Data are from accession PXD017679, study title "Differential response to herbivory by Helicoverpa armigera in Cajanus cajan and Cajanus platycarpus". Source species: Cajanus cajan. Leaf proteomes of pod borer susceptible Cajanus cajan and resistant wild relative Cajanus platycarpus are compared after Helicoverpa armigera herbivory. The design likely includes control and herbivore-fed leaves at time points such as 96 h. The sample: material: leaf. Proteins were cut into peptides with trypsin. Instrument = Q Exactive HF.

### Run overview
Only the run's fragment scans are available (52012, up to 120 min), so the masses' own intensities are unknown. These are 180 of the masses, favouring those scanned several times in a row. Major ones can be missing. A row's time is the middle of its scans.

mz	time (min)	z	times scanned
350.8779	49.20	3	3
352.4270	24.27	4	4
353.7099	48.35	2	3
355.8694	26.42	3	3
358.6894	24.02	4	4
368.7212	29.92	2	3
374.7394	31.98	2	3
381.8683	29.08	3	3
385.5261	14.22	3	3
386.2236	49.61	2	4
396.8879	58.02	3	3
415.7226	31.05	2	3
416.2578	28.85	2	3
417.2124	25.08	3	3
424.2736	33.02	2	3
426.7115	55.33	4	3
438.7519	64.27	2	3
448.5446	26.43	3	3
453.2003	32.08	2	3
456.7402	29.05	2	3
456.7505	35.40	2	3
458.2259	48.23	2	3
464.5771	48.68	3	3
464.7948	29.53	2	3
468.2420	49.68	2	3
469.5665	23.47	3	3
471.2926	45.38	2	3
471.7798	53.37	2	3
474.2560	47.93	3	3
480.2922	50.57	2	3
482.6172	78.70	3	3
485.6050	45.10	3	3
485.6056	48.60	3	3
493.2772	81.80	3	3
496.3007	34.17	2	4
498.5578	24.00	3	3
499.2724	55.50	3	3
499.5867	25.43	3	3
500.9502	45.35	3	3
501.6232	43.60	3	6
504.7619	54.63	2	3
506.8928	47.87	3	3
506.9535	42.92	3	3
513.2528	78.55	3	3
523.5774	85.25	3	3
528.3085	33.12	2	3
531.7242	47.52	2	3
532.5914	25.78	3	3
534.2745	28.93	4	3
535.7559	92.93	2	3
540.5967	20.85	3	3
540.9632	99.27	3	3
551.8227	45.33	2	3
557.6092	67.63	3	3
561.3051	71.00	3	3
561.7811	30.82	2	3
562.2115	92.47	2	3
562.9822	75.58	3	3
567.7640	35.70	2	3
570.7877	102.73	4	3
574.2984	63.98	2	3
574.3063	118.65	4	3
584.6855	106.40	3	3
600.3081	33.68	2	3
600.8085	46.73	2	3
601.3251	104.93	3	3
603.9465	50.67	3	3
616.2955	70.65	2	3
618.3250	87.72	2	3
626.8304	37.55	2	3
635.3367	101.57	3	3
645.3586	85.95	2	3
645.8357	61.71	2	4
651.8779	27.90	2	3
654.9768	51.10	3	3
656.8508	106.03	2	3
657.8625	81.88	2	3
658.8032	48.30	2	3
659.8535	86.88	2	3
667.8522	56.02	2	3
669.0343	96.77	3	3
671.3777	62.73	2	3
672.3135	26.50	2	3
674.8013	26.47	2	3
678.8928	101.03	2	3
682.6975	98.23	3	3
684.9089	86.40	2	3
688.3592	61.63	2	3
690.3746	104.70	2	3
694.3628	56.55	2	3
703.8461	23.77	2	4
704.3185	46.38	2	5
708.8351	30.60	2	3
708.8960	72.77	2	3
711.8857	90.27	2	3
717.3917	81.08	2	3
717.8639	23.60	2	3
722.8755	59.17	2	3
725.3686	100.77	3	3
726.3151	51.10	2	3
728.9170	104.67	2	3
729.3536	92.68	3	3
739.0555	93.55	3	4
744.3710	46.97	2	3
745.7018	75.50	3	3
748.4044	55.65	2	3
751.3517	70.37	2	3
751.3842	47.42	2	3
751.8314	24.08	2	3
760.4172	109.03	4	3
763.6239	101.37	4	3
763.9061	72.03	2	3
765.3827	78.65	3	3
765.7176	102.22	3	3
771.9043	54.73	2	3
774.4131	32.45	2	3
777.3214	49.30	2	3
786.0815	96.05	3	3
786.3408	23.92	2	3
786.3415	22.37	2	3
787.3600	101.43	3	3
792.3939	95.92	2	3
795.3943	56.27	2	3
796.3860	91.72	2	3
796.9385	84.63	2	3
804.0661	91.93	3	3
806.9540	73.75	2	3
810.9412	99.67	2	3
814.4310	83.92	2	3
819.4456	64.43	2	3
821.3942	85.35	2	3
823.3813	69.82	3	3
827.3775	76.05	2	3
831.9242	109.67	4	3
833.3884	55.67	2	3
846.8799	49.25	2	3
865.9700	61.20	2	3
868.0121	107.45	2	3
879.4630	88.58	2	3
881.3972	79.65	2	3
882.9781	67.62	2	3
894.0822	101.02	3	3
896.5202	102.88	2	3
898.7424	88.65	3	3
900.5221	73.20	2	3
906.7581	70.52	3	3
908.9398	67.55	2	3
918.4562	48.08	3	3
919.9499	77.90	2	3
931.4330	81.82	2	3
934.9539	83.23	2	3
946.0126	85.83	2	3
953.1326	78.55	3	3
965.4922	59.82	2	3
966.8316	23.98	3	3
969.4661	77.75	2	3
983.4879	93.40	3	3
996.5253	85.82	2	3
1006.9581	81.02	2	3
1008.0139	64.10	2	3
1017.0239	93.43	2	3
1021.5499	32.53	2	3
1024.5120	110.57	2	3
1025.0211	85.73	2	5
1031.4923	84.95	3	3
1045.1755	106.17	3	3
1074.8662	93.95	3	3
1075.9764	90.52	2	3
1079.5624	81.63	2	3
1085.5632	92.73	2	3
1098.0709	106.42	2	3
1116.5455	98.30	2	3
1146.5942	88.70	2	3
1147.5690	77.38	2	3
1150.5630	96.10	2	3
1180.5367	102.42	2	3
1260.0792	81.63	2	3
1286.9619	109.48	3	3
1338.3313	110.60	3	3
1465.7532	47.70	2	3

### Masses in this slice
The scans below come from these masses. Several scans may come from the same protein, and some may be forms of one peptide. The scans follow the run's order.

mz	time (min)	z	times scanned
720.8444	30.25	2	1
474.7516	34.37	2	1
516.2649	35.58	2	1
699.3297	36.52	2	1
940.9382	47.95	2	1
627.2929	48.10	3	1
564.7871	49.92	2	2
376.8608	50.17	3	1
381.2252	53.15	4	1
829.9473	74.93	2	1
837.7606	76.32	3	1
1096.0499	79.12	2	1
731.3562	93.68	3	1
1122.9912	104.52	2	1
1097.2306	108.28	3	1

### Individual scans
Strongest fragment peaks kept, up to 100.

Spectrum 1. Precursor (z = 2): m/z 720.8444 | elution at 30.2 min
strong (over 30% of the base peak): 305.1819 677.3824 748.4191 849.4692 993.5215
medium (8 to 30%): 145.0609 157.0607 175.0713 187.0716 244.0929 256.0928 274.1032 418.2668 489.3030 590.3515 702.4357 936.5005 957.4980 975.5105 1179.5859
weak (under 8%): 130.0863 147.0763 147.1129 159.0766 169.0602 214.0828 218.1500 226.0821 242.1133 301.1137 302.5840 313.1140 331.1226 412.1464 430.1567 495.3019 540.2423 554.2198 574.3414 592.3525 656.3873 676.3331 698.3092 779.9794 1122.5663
Candidate: SSSGEGSTASTALSAK - secure
Source protein: a variant or close relative of Ubiquitin receptor RAD23 (KK1_036415, A0A151RI27)
Peak annotations: 147.1129 y1+, 218.1500 y2+, 305.1819 y3+, 418.2668 y4+, 489.3030 y5+, 590.3515 y6+, 677.3824 y7+, 748.4191 y8+, 849.4692 y9+, 936.5005 y10+, 993.5215 y11+, 1122.5663 y12+, 1179.5859 y13+, 175.0713 b2+, 130.0863 y1-NH3+, 975.5105 y11-H2O+, 157.0607 b2-H2O+, 244.0929 b3-H2O+, 301.1137 b4-H2O+, 430.1567 b5-H2O+, 147.0763 a2+, 145.0609 int. SG, 159.0766 int. AS, 169.0602 int. GE-H2O, 187.0716 int. GE, 256.0928 int. SGE-H2O, 274.1032 int. SGE, 331.1226 int. SGEG

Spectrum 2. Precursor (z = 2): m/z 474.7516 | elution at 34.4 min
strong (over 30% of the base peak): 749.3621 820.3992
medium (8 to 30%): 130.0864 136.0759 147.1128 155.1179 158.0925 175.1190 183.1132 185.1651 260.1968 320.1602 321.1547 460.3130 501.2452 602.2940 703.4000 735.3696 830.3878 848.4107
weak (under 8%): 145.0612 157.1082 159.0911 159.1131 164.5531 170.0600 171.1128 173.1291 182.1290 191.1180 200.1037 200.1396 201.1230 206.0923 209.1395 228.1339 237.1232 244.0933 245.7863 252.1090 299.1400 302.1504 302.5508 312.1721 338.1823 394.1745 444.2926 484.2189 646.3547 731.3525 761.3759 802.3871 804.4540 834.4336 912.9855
Candidate: KAFTYYR - secure
Source protein: Photosystem I assembly protein Ycf3 (ycf3, A0A1D8DCJ8)
Peak annotations: 175.1190 y1+, 338.1823 y2+, 501.2452 y3+, 602.2940 y4+, 749.3621 y5+, 820.3992 y6+, 200.1396 b2+, 157.1082 y1-H2O+, 158.0925 y1-NH3+, 321.1547 y2-NH3+, 484.2189 y3-NH3+, 731.3525 y5-H2O+, 802.3871 y6-H2O+, 182.1290 b2-H2O+, 183.1132 b2-NH3+, 302.1504 int. AFT-H2O, 320.1602 int. AFT, 136.0759 imm Y

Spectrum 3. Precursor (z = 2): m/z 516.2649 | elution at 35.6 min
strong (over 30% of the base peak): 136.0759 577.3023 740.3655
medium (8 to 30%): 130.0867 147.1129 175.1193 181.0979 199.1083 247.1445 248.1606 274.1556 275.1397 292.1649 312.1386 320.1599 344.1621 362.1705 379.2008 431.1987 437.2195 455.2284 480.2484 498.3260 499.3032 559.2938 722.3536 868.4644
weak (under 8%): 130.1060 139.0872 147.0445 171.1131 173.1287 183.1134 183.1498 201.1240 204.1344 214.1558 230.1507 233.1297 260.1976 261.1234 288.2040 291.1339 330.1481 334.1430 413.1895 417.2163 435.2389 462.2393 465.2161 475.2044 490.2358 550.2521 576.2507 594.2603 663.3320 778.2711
Candidate: YKYPTMTK - secure
Source protein: ABC transporter E family member 2 (KK1_012826, A0A151THJ9)
Peak annotations: 147.1129 y1+, 248.1606 y2+, 379.2008 y3+, 480.2484 y4+, 577.3023 y5+, 740.3655 y6+, 868.4644 y7+, 292.1649 b2+, 455.2284 b3+, 130.0867 y1-NH3+, 230.1507 y2-H2O+, 362.1705 y3-NH3+, 462.2393 y4-H2O+, 559.2938 y5-H2O+, 722.3536 y6-H2O+, 274.1556 b2-H2O+, 275.1397 b2-NH3+, 437.2195 b3-H2O+, 171.1131 int. PT-CO, 181.0979 int. PT-H2O, 199.1083 int. PT, 233.1297 int. YP-CO, 261.1234 int. YP, 312.1386 int. PTM-H2O, 330.1481 int. PTM, 334.1430 int. TMT, 431.1987 int. PTMT, 136.0759 imm Y

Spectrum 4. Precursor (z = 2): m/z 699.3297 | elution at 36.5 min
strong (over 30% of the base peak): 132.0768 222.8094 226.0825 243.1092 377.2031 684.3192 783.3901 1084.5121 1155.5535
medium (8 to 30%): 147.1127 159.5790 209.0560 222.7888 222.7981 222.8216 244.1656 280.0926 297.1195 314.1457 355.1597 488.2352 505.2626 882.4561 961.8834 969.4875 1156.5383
Candidate: NAGATYQWLMDK - probable
Source protein: Transposon Ty3-G Gag-Pol polyprotein (KK1_002137, A0A151SM53)
Peak annotations: 147.1127 y1+, 1084.5121 y8+, 1155.5535 y9+, 243.1092 b3+, 314.1457 b4+, 226.0825 b3-NH3+, 297.1195 b4-NH3+

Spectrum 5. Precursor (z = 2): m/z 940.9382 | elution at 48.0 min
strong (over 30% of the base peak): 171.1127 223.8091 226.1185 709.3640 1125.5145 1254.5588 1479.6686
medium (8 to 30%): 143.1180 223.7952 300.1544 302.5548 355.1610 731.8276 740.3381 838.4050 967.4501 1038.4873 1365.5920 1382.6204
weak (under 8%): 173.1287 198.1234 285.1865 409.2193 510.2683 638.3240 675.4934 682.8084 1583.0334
Candidate: VAETPQESAEEAQTYAR isolated at M+1 - secure
Source protein: ABC transporter E family member 2 (KK1_012826, A0A151THJ9)
Peak annotations: 409.2193 y3+, 510.2683 y4+, 638.3240 y5+, 709.3640 y6+, 838.4050 y7+, 967.4501 y8+, 1038.4873 y9+, 1125.5145 y10+, 1254.5588 y11+, 1382.6204 y12+, 1479.6686 y13+, 740.3381 y13++, 171.1127 b2+, 300.1544 b3+, 1365.5920 y12-NH3+, 682.8084 y12-H2O++, 731.8276 y13-NH3++, 143.1180 a2+, 198.1234 int. PQ-CO, 226.1185 int. PQ, 355.1610 int. PQE

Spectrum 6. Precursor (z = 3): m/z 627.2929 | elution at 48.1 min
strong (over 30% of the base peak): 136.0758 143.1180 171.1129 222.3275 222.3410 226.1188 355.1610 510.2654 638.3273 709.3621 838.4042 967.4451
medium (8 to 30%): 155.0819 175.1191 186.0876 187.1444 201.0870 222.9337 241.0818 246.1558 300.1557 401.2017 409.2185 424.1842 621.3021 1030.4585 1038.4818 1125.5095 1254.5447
Candidate: VAETPQESAEEAQTYAR - secure
Source protein: ABC transporter E family member 2 (KK1_012826, A0A151THJ9)
Peak annotations: 175.1191 y1+, 246.1558 y2+, 409.2185 y3+, 510.2654 y4+, 638.3273 y5+, 709.3621 y6+, 838.4042 y7+, 967.4451 y8+, 1038.4818 y9+, 1125.5095 y10+, 171.1129 b2+, 300.1557 b3+, 401.2017 b4+, 143.1180 a2+, 201.0870 int. AE, 226.1188 int. PQ, 355.1610 int. PQE, 136.0758 imm Y

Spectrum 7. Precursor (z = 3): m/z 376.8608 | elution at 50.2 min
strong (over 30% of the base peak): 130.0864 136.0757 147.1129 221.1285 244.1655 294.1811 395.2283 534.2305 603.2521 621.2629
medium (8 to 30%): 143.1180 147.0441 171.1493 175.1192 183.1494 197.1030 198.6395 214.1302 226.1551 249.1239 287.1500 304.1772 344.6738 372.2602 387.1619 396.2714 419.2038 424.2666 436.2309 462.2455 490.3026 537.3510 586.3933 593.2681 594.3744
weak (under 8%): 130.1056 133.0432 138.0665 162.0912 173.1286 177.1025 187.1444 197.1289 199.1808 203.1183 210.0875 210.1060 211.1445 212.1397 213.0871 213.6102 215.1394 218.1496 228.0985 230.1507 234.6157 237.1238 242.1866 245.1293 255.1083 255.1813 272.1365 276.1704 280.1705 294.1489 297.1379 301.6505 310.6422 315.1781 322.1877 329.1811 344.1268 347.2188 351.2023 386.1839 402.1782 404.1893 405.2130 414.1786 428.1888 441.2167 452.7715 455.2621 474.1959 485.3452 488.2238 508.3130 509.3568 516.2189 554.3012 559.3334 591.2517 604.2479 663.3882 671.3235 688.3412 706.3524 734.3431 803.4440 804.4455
Candidate: FRDDSLTFK - secure
Source protein: ABC transporter E family member 2 (KK1_012826, A0A151THJ9)
Peak annotations: 147.1129 y1+, 294.1811 y2+, 395.2283 y3+, 508.3130 y4+, 304.1772 b2+, 419.2038 b3+, 210.1060 b3++, 534.2305 b4+, 621.2629 b5+, 734.3431 b6+, 130.0864 y1-NH3+, 276.1704 y2-H2O+, 490.3026 y4-H2O+, 287.1500 b2-NH3+, 402.1782 b3-NH3+, 516.2189 b4-H2O+, 603.2521 b5-H2O+, 593.2681 a5+, 706.3524 a6+, 187.1444 int. LT-CO, 197.1289 int. LT-H2O, 215.1394 int. LT, 221.1285 int. TF-CO, 249.1239 int. TF, 272.1365 int. RD, 387.1619 int. RDD, 474.1959 int. RDDS

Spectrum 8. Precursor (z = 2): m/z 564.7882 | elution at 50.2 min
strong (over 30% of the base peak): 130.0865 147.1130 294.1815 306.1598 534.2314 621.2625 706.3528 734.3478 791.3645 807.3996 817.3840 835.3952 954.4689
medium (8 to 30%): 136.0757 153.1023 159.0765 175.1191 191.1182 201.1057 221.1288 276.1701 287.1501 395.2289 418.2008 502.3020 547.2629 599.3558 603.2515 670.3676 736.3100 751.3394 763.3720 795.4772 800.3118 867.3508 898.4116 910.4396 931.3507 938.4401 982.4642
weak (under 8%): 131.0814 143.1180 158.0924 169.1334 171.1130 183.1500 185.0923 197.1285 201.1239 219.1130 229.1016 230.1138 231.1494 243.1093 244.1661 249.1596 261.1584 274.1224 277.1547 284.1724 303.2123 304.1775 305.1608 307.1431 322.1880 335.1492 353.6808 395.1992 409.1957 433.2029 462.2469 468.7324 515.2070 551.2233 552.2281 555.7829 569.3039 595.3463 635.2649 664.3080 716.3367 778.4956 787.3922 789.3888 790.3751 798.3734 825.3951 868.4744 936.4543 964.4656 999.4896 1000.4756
Same neutral mass as scan 7, at another charge and at about the same time. The peaks in common include scan 7's b2+, b4+, b5+, b6+, y1+, y2+ and y3+.
Candidate: FRDDSLTFK - secure
Source protein: ABC transporter E family member 2 (KK1_012826, A0A151THJ9)
Peak annotations: 147.1130 y1+, 294.1815 y2+, 395.2289 y3+, 595.3463 y5+, 825.3951 y7+, 304.1775 b2+, 534.2314 b4+, 621.2625 b5+, 734.3478 b6+, 835.3952 b7+, 418.2008 b7++, 982.4642 b8+, 130.0865 y1-NH3+, 276.1701 y2-H2O+, 277.1547 y2-NH3+, 287.1501 b2-NH3+, 603.2515 b5-H2O+, 716.3367 b6-H2O+, 817.3840 b7-H2O+, 409.1957 b7-H2O++, 706.3528 a6+, 807.3996 a7+, 954.4689 a8+, 555.7829 parent-H2O++, 201.1239 int. SL

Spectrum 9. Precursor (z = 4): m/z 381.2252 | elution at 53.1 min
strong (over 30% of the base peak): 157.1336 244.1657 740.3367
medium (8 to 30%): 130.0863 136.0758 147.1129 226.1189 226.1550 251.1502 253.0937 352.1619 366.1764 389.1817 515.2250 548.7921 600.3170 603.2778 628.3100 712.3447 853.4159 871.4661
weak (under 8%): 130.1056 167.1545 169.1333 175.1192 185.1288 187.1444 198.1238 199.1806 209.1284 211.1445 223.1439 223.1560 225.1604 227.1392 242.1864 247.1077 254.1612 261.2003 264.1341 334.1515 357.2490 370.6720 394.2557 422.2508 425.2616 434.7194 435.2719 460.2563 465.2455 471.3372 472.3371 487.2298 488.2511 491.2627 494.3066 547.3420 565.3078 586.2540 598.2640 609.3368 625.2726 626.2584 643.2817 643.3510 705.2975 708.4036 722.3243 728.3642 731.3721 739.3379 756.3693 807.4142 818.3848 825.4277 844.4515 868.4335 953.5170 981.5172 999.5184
Candidate: AIIKPQYVDHIPK - secure
Source protein: ABC transporter E family member 2 (KK1_012826, A0A151THJ9)
Peak annotations: 147.1129 y1+, 244.1657 y2+, 357.2490 y3+, 494.3066 y4+, 609.3368 y5+, 708.4036 y6+, 871.4661 y7+, 999.5184 y8+, 548.7921 y9++, 185.1288 b2+, 130.0863 y1-NH3+, 226.1550 y2-H2O+, 227.1392 y2-NH3+, 981.5172 y8-H2O+, 491.2627 y8-H2O++, 157.1336 a2+, 352.1619 int. VDH, 366.1764 int. DHI, 389.1817 int. PQY, 465.2455 int. VDHI, 488.2511 int. PQYV, 515.2250 int. YVDH, 603.2778 int. PQYVD, 740.3367 int. PQYVDH, 136.0758 imm Y

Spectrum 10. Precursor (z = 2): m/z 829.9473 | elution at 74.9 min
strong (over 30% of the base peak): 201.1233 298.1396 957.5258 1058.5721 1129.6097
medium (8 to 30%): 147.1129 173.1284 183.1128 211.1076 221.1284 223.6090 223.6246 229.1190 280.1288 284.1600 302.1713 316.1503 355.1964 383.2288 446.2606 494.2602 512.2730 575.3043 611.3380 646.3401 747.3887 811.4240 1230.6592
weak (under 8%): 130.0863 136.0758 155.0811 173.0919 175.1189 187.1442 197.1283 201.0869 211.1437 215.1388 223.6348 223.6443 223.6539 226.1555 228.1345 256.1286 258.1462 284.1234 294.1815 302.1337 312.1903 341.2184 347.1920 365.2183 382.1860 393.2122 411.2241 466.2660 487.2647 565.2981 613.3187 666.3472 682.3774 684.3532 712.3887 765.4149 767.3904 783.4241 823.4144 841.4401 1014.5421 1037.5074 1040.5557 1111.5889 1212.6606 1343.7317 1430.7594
Candidate: EVSLTATPLTAEVAEK - secure
Source protein: 3-hydroxybutyryl-CoA dehydratase (KK1_004160, A0A151SSY3)
Peak annotations: 147.1129 y1+, 347.1920 y3+, 446.2606 y4+, 575.3043 y5+, 646.3401 y6+, 747.3887 y7+, 957.5258 y9+, 1058.5721 y10+, 1129.6097 y11+, 1230.6592 y12+, 1343.7317 y13+, 229.1190 b2+, 316.1503 b3+, 130.0863 y1-NH3+, 258.1462 y2-H2O+, 1040.5557 y10-H2O+, 1111.5889 y11-H2O+, 211.1076 b2-H2O+, 298.1396 b3-H2O+, 411.2241 b4-H2O+, 512.2730 b5-H2O+, 684.3532 b7-H2O+, 201.1233 a2+, 155.0811 int. TA-H2O, 173.0919 int. TA, 187.1442 int. LT-CO, 197.1283 int. LT-H2O, 201.0869 int. AE, 211.1437 int. PL, 215.1388 int. LT, 284.1234 int. TAE-H2O, 284.1600 int. SLT-H2O, 294.1815 int. TPL-H2O, 302.1337 int. TAE, 302.1713 int. SLT, 312.1903 int. TPL, 383.2288 int. ATPL, 611.3380 int. PLTAEV

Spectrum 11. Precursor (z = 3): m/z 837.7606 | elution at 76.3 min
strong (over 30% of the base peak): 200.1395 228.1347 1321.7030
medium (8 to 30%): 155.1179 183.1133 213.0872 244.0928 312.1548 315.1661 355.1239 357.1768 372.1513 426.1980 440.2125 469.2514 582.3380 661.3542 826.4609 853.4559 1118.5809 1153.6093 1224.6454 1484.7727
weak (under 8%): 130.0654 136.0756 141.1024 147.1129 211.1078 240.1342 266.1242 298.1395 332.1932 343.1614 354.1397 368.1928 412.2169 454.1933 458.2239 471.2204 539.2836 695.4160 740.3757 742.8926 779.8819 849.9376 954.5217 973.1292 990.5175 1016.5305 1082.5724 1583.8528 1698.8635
Candidate: NIETVQGADVYPAAQQMLIHQGK - secure
Source protein: Ubiquitin receptor RAD23 (KK1_036415, A0A151RI27)
Peak annotations: 147.1129 y1+, 332.1932 y3+, 469.2514 y4+, 582.3380 y5+, 695.4160 y6+, 826.4609 y7+, 954.5217 y8+, 1082.5724 y9+, 1153.6093 y10+, 1224.6454 y11+, 1321.7030 y12+, 661.3542 y12++, 1484.7727 y13+, 742.8926 y13++, 1583.8528 y14+, 1698.8635 y15+, 849.9376 y15++, 228.1347 b2+, 357.1768 b3+, 458.2239 b4+, 315.1661 y3-NH3+, 211.1078 b2-NH3+, 440.2125 b4-H2O+, 539.2836 b5-H2O+, 200.1395 a2+, 240.1342 int. PAA, 244.0928 int. GAD, 266.1242 int. HQ, 343.1614 int. GADV, 368.1928 int. PAAQ, 372.1513 int. QGAD, 136.0756 imm Y

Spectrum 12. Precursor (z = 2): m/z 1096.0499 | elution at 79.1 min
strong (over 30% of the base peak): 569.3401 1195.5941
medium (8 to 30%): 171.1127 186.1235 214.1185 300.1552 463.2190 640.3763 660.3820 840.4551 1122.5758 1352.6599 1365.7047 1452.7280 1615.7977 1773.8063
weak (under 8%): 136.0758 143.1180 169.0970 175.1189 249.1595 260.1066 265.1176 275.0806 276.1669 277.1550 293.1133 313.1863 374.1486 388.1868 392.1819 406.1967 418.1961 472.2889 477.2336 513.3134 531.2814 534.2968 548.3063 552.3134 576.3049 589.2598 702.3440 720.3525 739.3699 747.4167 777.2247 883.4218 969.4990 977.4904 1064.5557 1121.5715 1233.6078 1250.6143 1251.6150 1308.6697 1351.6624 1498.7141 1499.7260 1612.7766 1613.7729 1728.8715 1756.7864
Candidate: AVEYLYSGIPEEAEAPPVTR - secure
Source protein: Ubiquitin receptor RAD23 (KK1_036415, A0A151RI27)
Peak annotations: 175.1189 y1+, 276.1669 y2+, 472.2889 y4+, 569.3401 y5+, 640.3763 y6+, 840.4551 y8+, 969.4990 y9+, 1195.5941 y11+, 1308.6697 y12+, 1365.7047 y13+, 1452.7280 y14+, 1615.7977 y15+, 1728.8715 y16+, 171.1127 b2+, 300.1552 b3+, 463.2190 b4+, 576.3049 b5+, 739.3699 b6+, 883.4218 b8+, 552.3134 y5-NH3+, 143.1180 a2+, 548.3063 a5+, 169.0970 int. AP, 249.1595 int. YL-CO, 265.1176 int. EY-CO, 277.1550 int. YL, 293.1133 int. EY, 388.1868 int. EYL-H2O, 392.1819 int. VEY, 406.1967 int. EYL, 136.0758 imm Y

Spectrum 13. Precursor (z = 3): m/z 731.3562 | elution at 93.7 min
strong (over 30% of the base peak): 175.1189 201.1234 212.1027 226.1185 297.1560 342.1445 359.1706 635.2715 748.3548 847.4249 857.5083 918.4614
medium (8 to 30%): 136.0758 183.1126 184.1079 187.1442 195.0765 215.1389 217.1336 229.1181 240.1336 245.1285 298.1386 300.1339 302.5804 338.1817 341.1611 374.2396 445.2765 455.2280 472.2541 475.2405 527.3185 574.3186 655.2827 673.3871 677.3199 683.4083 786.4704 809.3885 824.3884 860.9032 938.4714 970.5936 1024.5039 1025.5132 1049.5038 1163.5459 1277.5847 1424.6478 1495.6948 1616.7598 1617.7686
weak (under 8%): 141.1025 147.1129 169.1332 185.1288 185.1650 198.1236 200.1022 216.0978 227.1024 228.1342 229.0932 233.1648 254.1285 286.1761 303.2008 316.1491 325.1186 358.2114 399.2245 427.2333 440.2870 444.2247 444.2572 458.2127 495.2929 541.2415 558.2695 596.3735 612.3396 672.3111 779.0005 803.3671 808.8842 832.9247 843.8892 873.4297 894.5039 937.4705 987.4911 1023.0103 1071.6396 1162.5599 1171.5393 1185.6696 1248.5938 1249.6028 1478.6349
Candidate: NPFLPQAFNNMAVIC(+57.02)HYR - secure
Source protein: Photosystem I assembly protein Ycf3 (ycf3, A0A1D8DCJ8)
Peak annotations: 175.1189 y1+, 338.1817 y2+, 475.2405 y3+, 635.2715 y4+, 748.3548 y5+, 847.4249 y6+, 918.4614 y7+, 1049.5038 y8+, 1163.5459 y9+, 1277.5847 y10+, 1424.6478 y11+, 1495.6948 y12+, 860.9032 y14++, 212.1027 b2+, 359.1706 b3+, 472.2541 b4+, 458.2127 y3-NH3+, 195.0765 b2-NH3+, 341.1611 b3-H2O+, 342.1445 b3-NH3+, 455.2280 b4-NH3+, 184.1079 a2+, 444.2572 a4+, 198.1236 int. PQ-CO, 200.1022 int. QA, 217.1336 int. PF-CO, 226.1185 int. PQ, 229.0932 int. NN, 245.1285 int. PF, 297.1560 int. PQA, 358.2114 int. PFL, 444.2247 int. PQAF, 558.2695 int. PQAFN, 672.3111 int. PQAFNN, 136.0758 imm Y

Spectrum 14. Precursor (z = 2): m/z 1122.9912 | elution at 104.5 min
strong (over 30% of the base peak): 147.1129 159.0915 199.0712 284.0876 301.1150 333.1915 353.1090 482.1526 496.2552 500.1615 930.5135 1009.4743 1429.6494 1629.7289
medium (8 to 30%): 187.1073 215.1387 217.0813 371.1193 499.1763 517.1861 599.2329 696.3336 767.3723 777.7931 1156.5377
Candidate: QGDSEVAESWFNQAAEYWK - secure
Source protein: Photosystem I assembly protein Ycf3 (ycf3, A0A1D8DCJ8)
Peak annotations: 147.1129 y1+, 333.1915 y2+, 496.2552 y3+, 696.3336 y5+, 767.3723 y6+, 1009.4743 y8+, 1156.5377 y9+, 1429.6494 y11+, 1629.7289 y13+, 301.1150 b3+, 517.1861 b5+, 284.0876 b3-NH3+, 371.1193 b4-NH3+, 499.1763 b5-H2O+, 500.1615 b5-NH3+, 599.2329 b6-NH3+, 199.0712 int. SE-H2O, 217.0813 int. SE, 159.0915 imm W

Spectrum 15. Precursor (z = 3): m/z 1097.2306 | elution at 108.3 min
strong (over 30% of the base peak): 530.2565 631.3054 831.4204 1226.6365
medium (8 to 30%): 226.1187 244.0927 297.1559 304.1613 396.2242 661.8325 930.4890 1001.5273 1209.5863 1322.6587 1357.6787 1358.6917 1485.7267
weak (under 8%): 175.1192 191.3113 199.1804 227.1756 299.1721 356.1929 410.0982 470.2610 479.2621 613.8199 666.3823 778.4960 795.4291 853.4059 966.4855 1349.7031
Candidate: LINEPVEGGEGNILGQLAGAMPQAVTVTPEER - secure
Source protein: Ubiquitin receptor RAD23 (KK1_036415, A0A151RI27)
Peak annotations: 175.1192 y1+, 304.1613 y2+, 530.2565 y4+, 631.3054 y5+, 831.4204 y7+, 930.4890 y8+, 1001.5273 y9+, 1226.6365 y11+, 613.8199 y11++, 1357.6787 y12+, 1485.7267 y14+, 227.1756 b2+, 470.2610 b4+, 666.3823 b6+, 795.4291 b7+, 1322.6587 b13+, 199.1804 a2+, 226.1187 int. PQ, 244.0927 int. NE, 297.1559 int. PQA, 299.1721 int. LGQ, 396.2242 int. PQAV, 1358.6917 y12+ 13C

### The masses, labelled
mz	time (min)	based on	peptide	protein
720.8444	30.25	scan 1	SSSGEGSTASTALSAK	a variant or close relative of Ubiquitin receptor RAD23 (A0A151RI27)
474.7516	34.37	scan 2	KAFTYYR	ycf3
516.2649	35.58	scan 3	YKYPTMTK	ABC transporter E family member 2 (A0A151THJ9)
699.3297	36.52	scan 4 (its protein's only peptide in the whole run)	NAGATYQWLMDK	Transposon Ty3-G Gag-Pol polyprotein (A0A151SM53) (rests on one peptide)
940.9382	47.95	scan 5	VAETPQESAEEAQTYAR isolated at M+1	ABC transporter E family member 2 (A0A151THJ9)
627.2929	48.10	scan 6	VAETPQESAEEAQTYAR	ABC transporter E family member 2 (A0A151THJ9)
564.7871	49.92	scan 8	FRDDSLTFK	ABC transporter E family member 2 (A0A151THJ9)
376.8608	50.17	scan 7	FRDDSLTFK	ABC transporter E family member 2 (A0A151THJ9)
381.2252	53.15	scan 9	AIIKPQYVDHIPK	ABC transporter E family member 2 (A0A151THJ9)
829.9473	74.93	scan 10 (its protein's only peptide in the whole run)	EVSLTATPLTAEVAEK	3-hydroxybutyryl-CoA dehydratase (A0A151SSY3) (rests on one peptide)
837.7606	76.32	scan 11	NIETVQGADVYPAAQQMLIHQGK	Ubiquitin receptor RAD23 (A0A151RI27)
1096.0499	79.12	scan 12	AVEYLYSGIPEEAEAPPVTR	Ubiquitin receptor RAD23 (A0A151RI27)
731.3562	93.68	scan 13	NPFLPQAFNNMAVIC(+57.02)HYR	ycf3
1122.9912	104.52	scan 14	QGDSEVAESWFNQAAEYWK	ycf3
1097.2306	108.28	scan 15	LINEPVEGGEGNILGQLAGAMPQAVTVTPEER	Ubiquitin receptor RAD23 (A0A151RI27)

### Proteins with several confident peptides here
- Scans 1, 11, 12 and 15: 4 peptides of Ubiquitin receptor RAD23 (KK1_036415, A0A151RI27) or of its close relatives.
- Scans 2, 13 and 14: 3 peptides of Photosystem I assembly protein Ycf3 (ycf3, A0A1D8DCJ8). These scans cover residues 34-40, 102-119 and 126-144 of its 168 residues.
- Scans 3, 5, 6, 7, 8 and 9: 4 peptides of ABC transporter E family member 2 (KK1_012826, A0A151THJ9). These scans cover residues 166-178 and 324-357 of its 606 residues.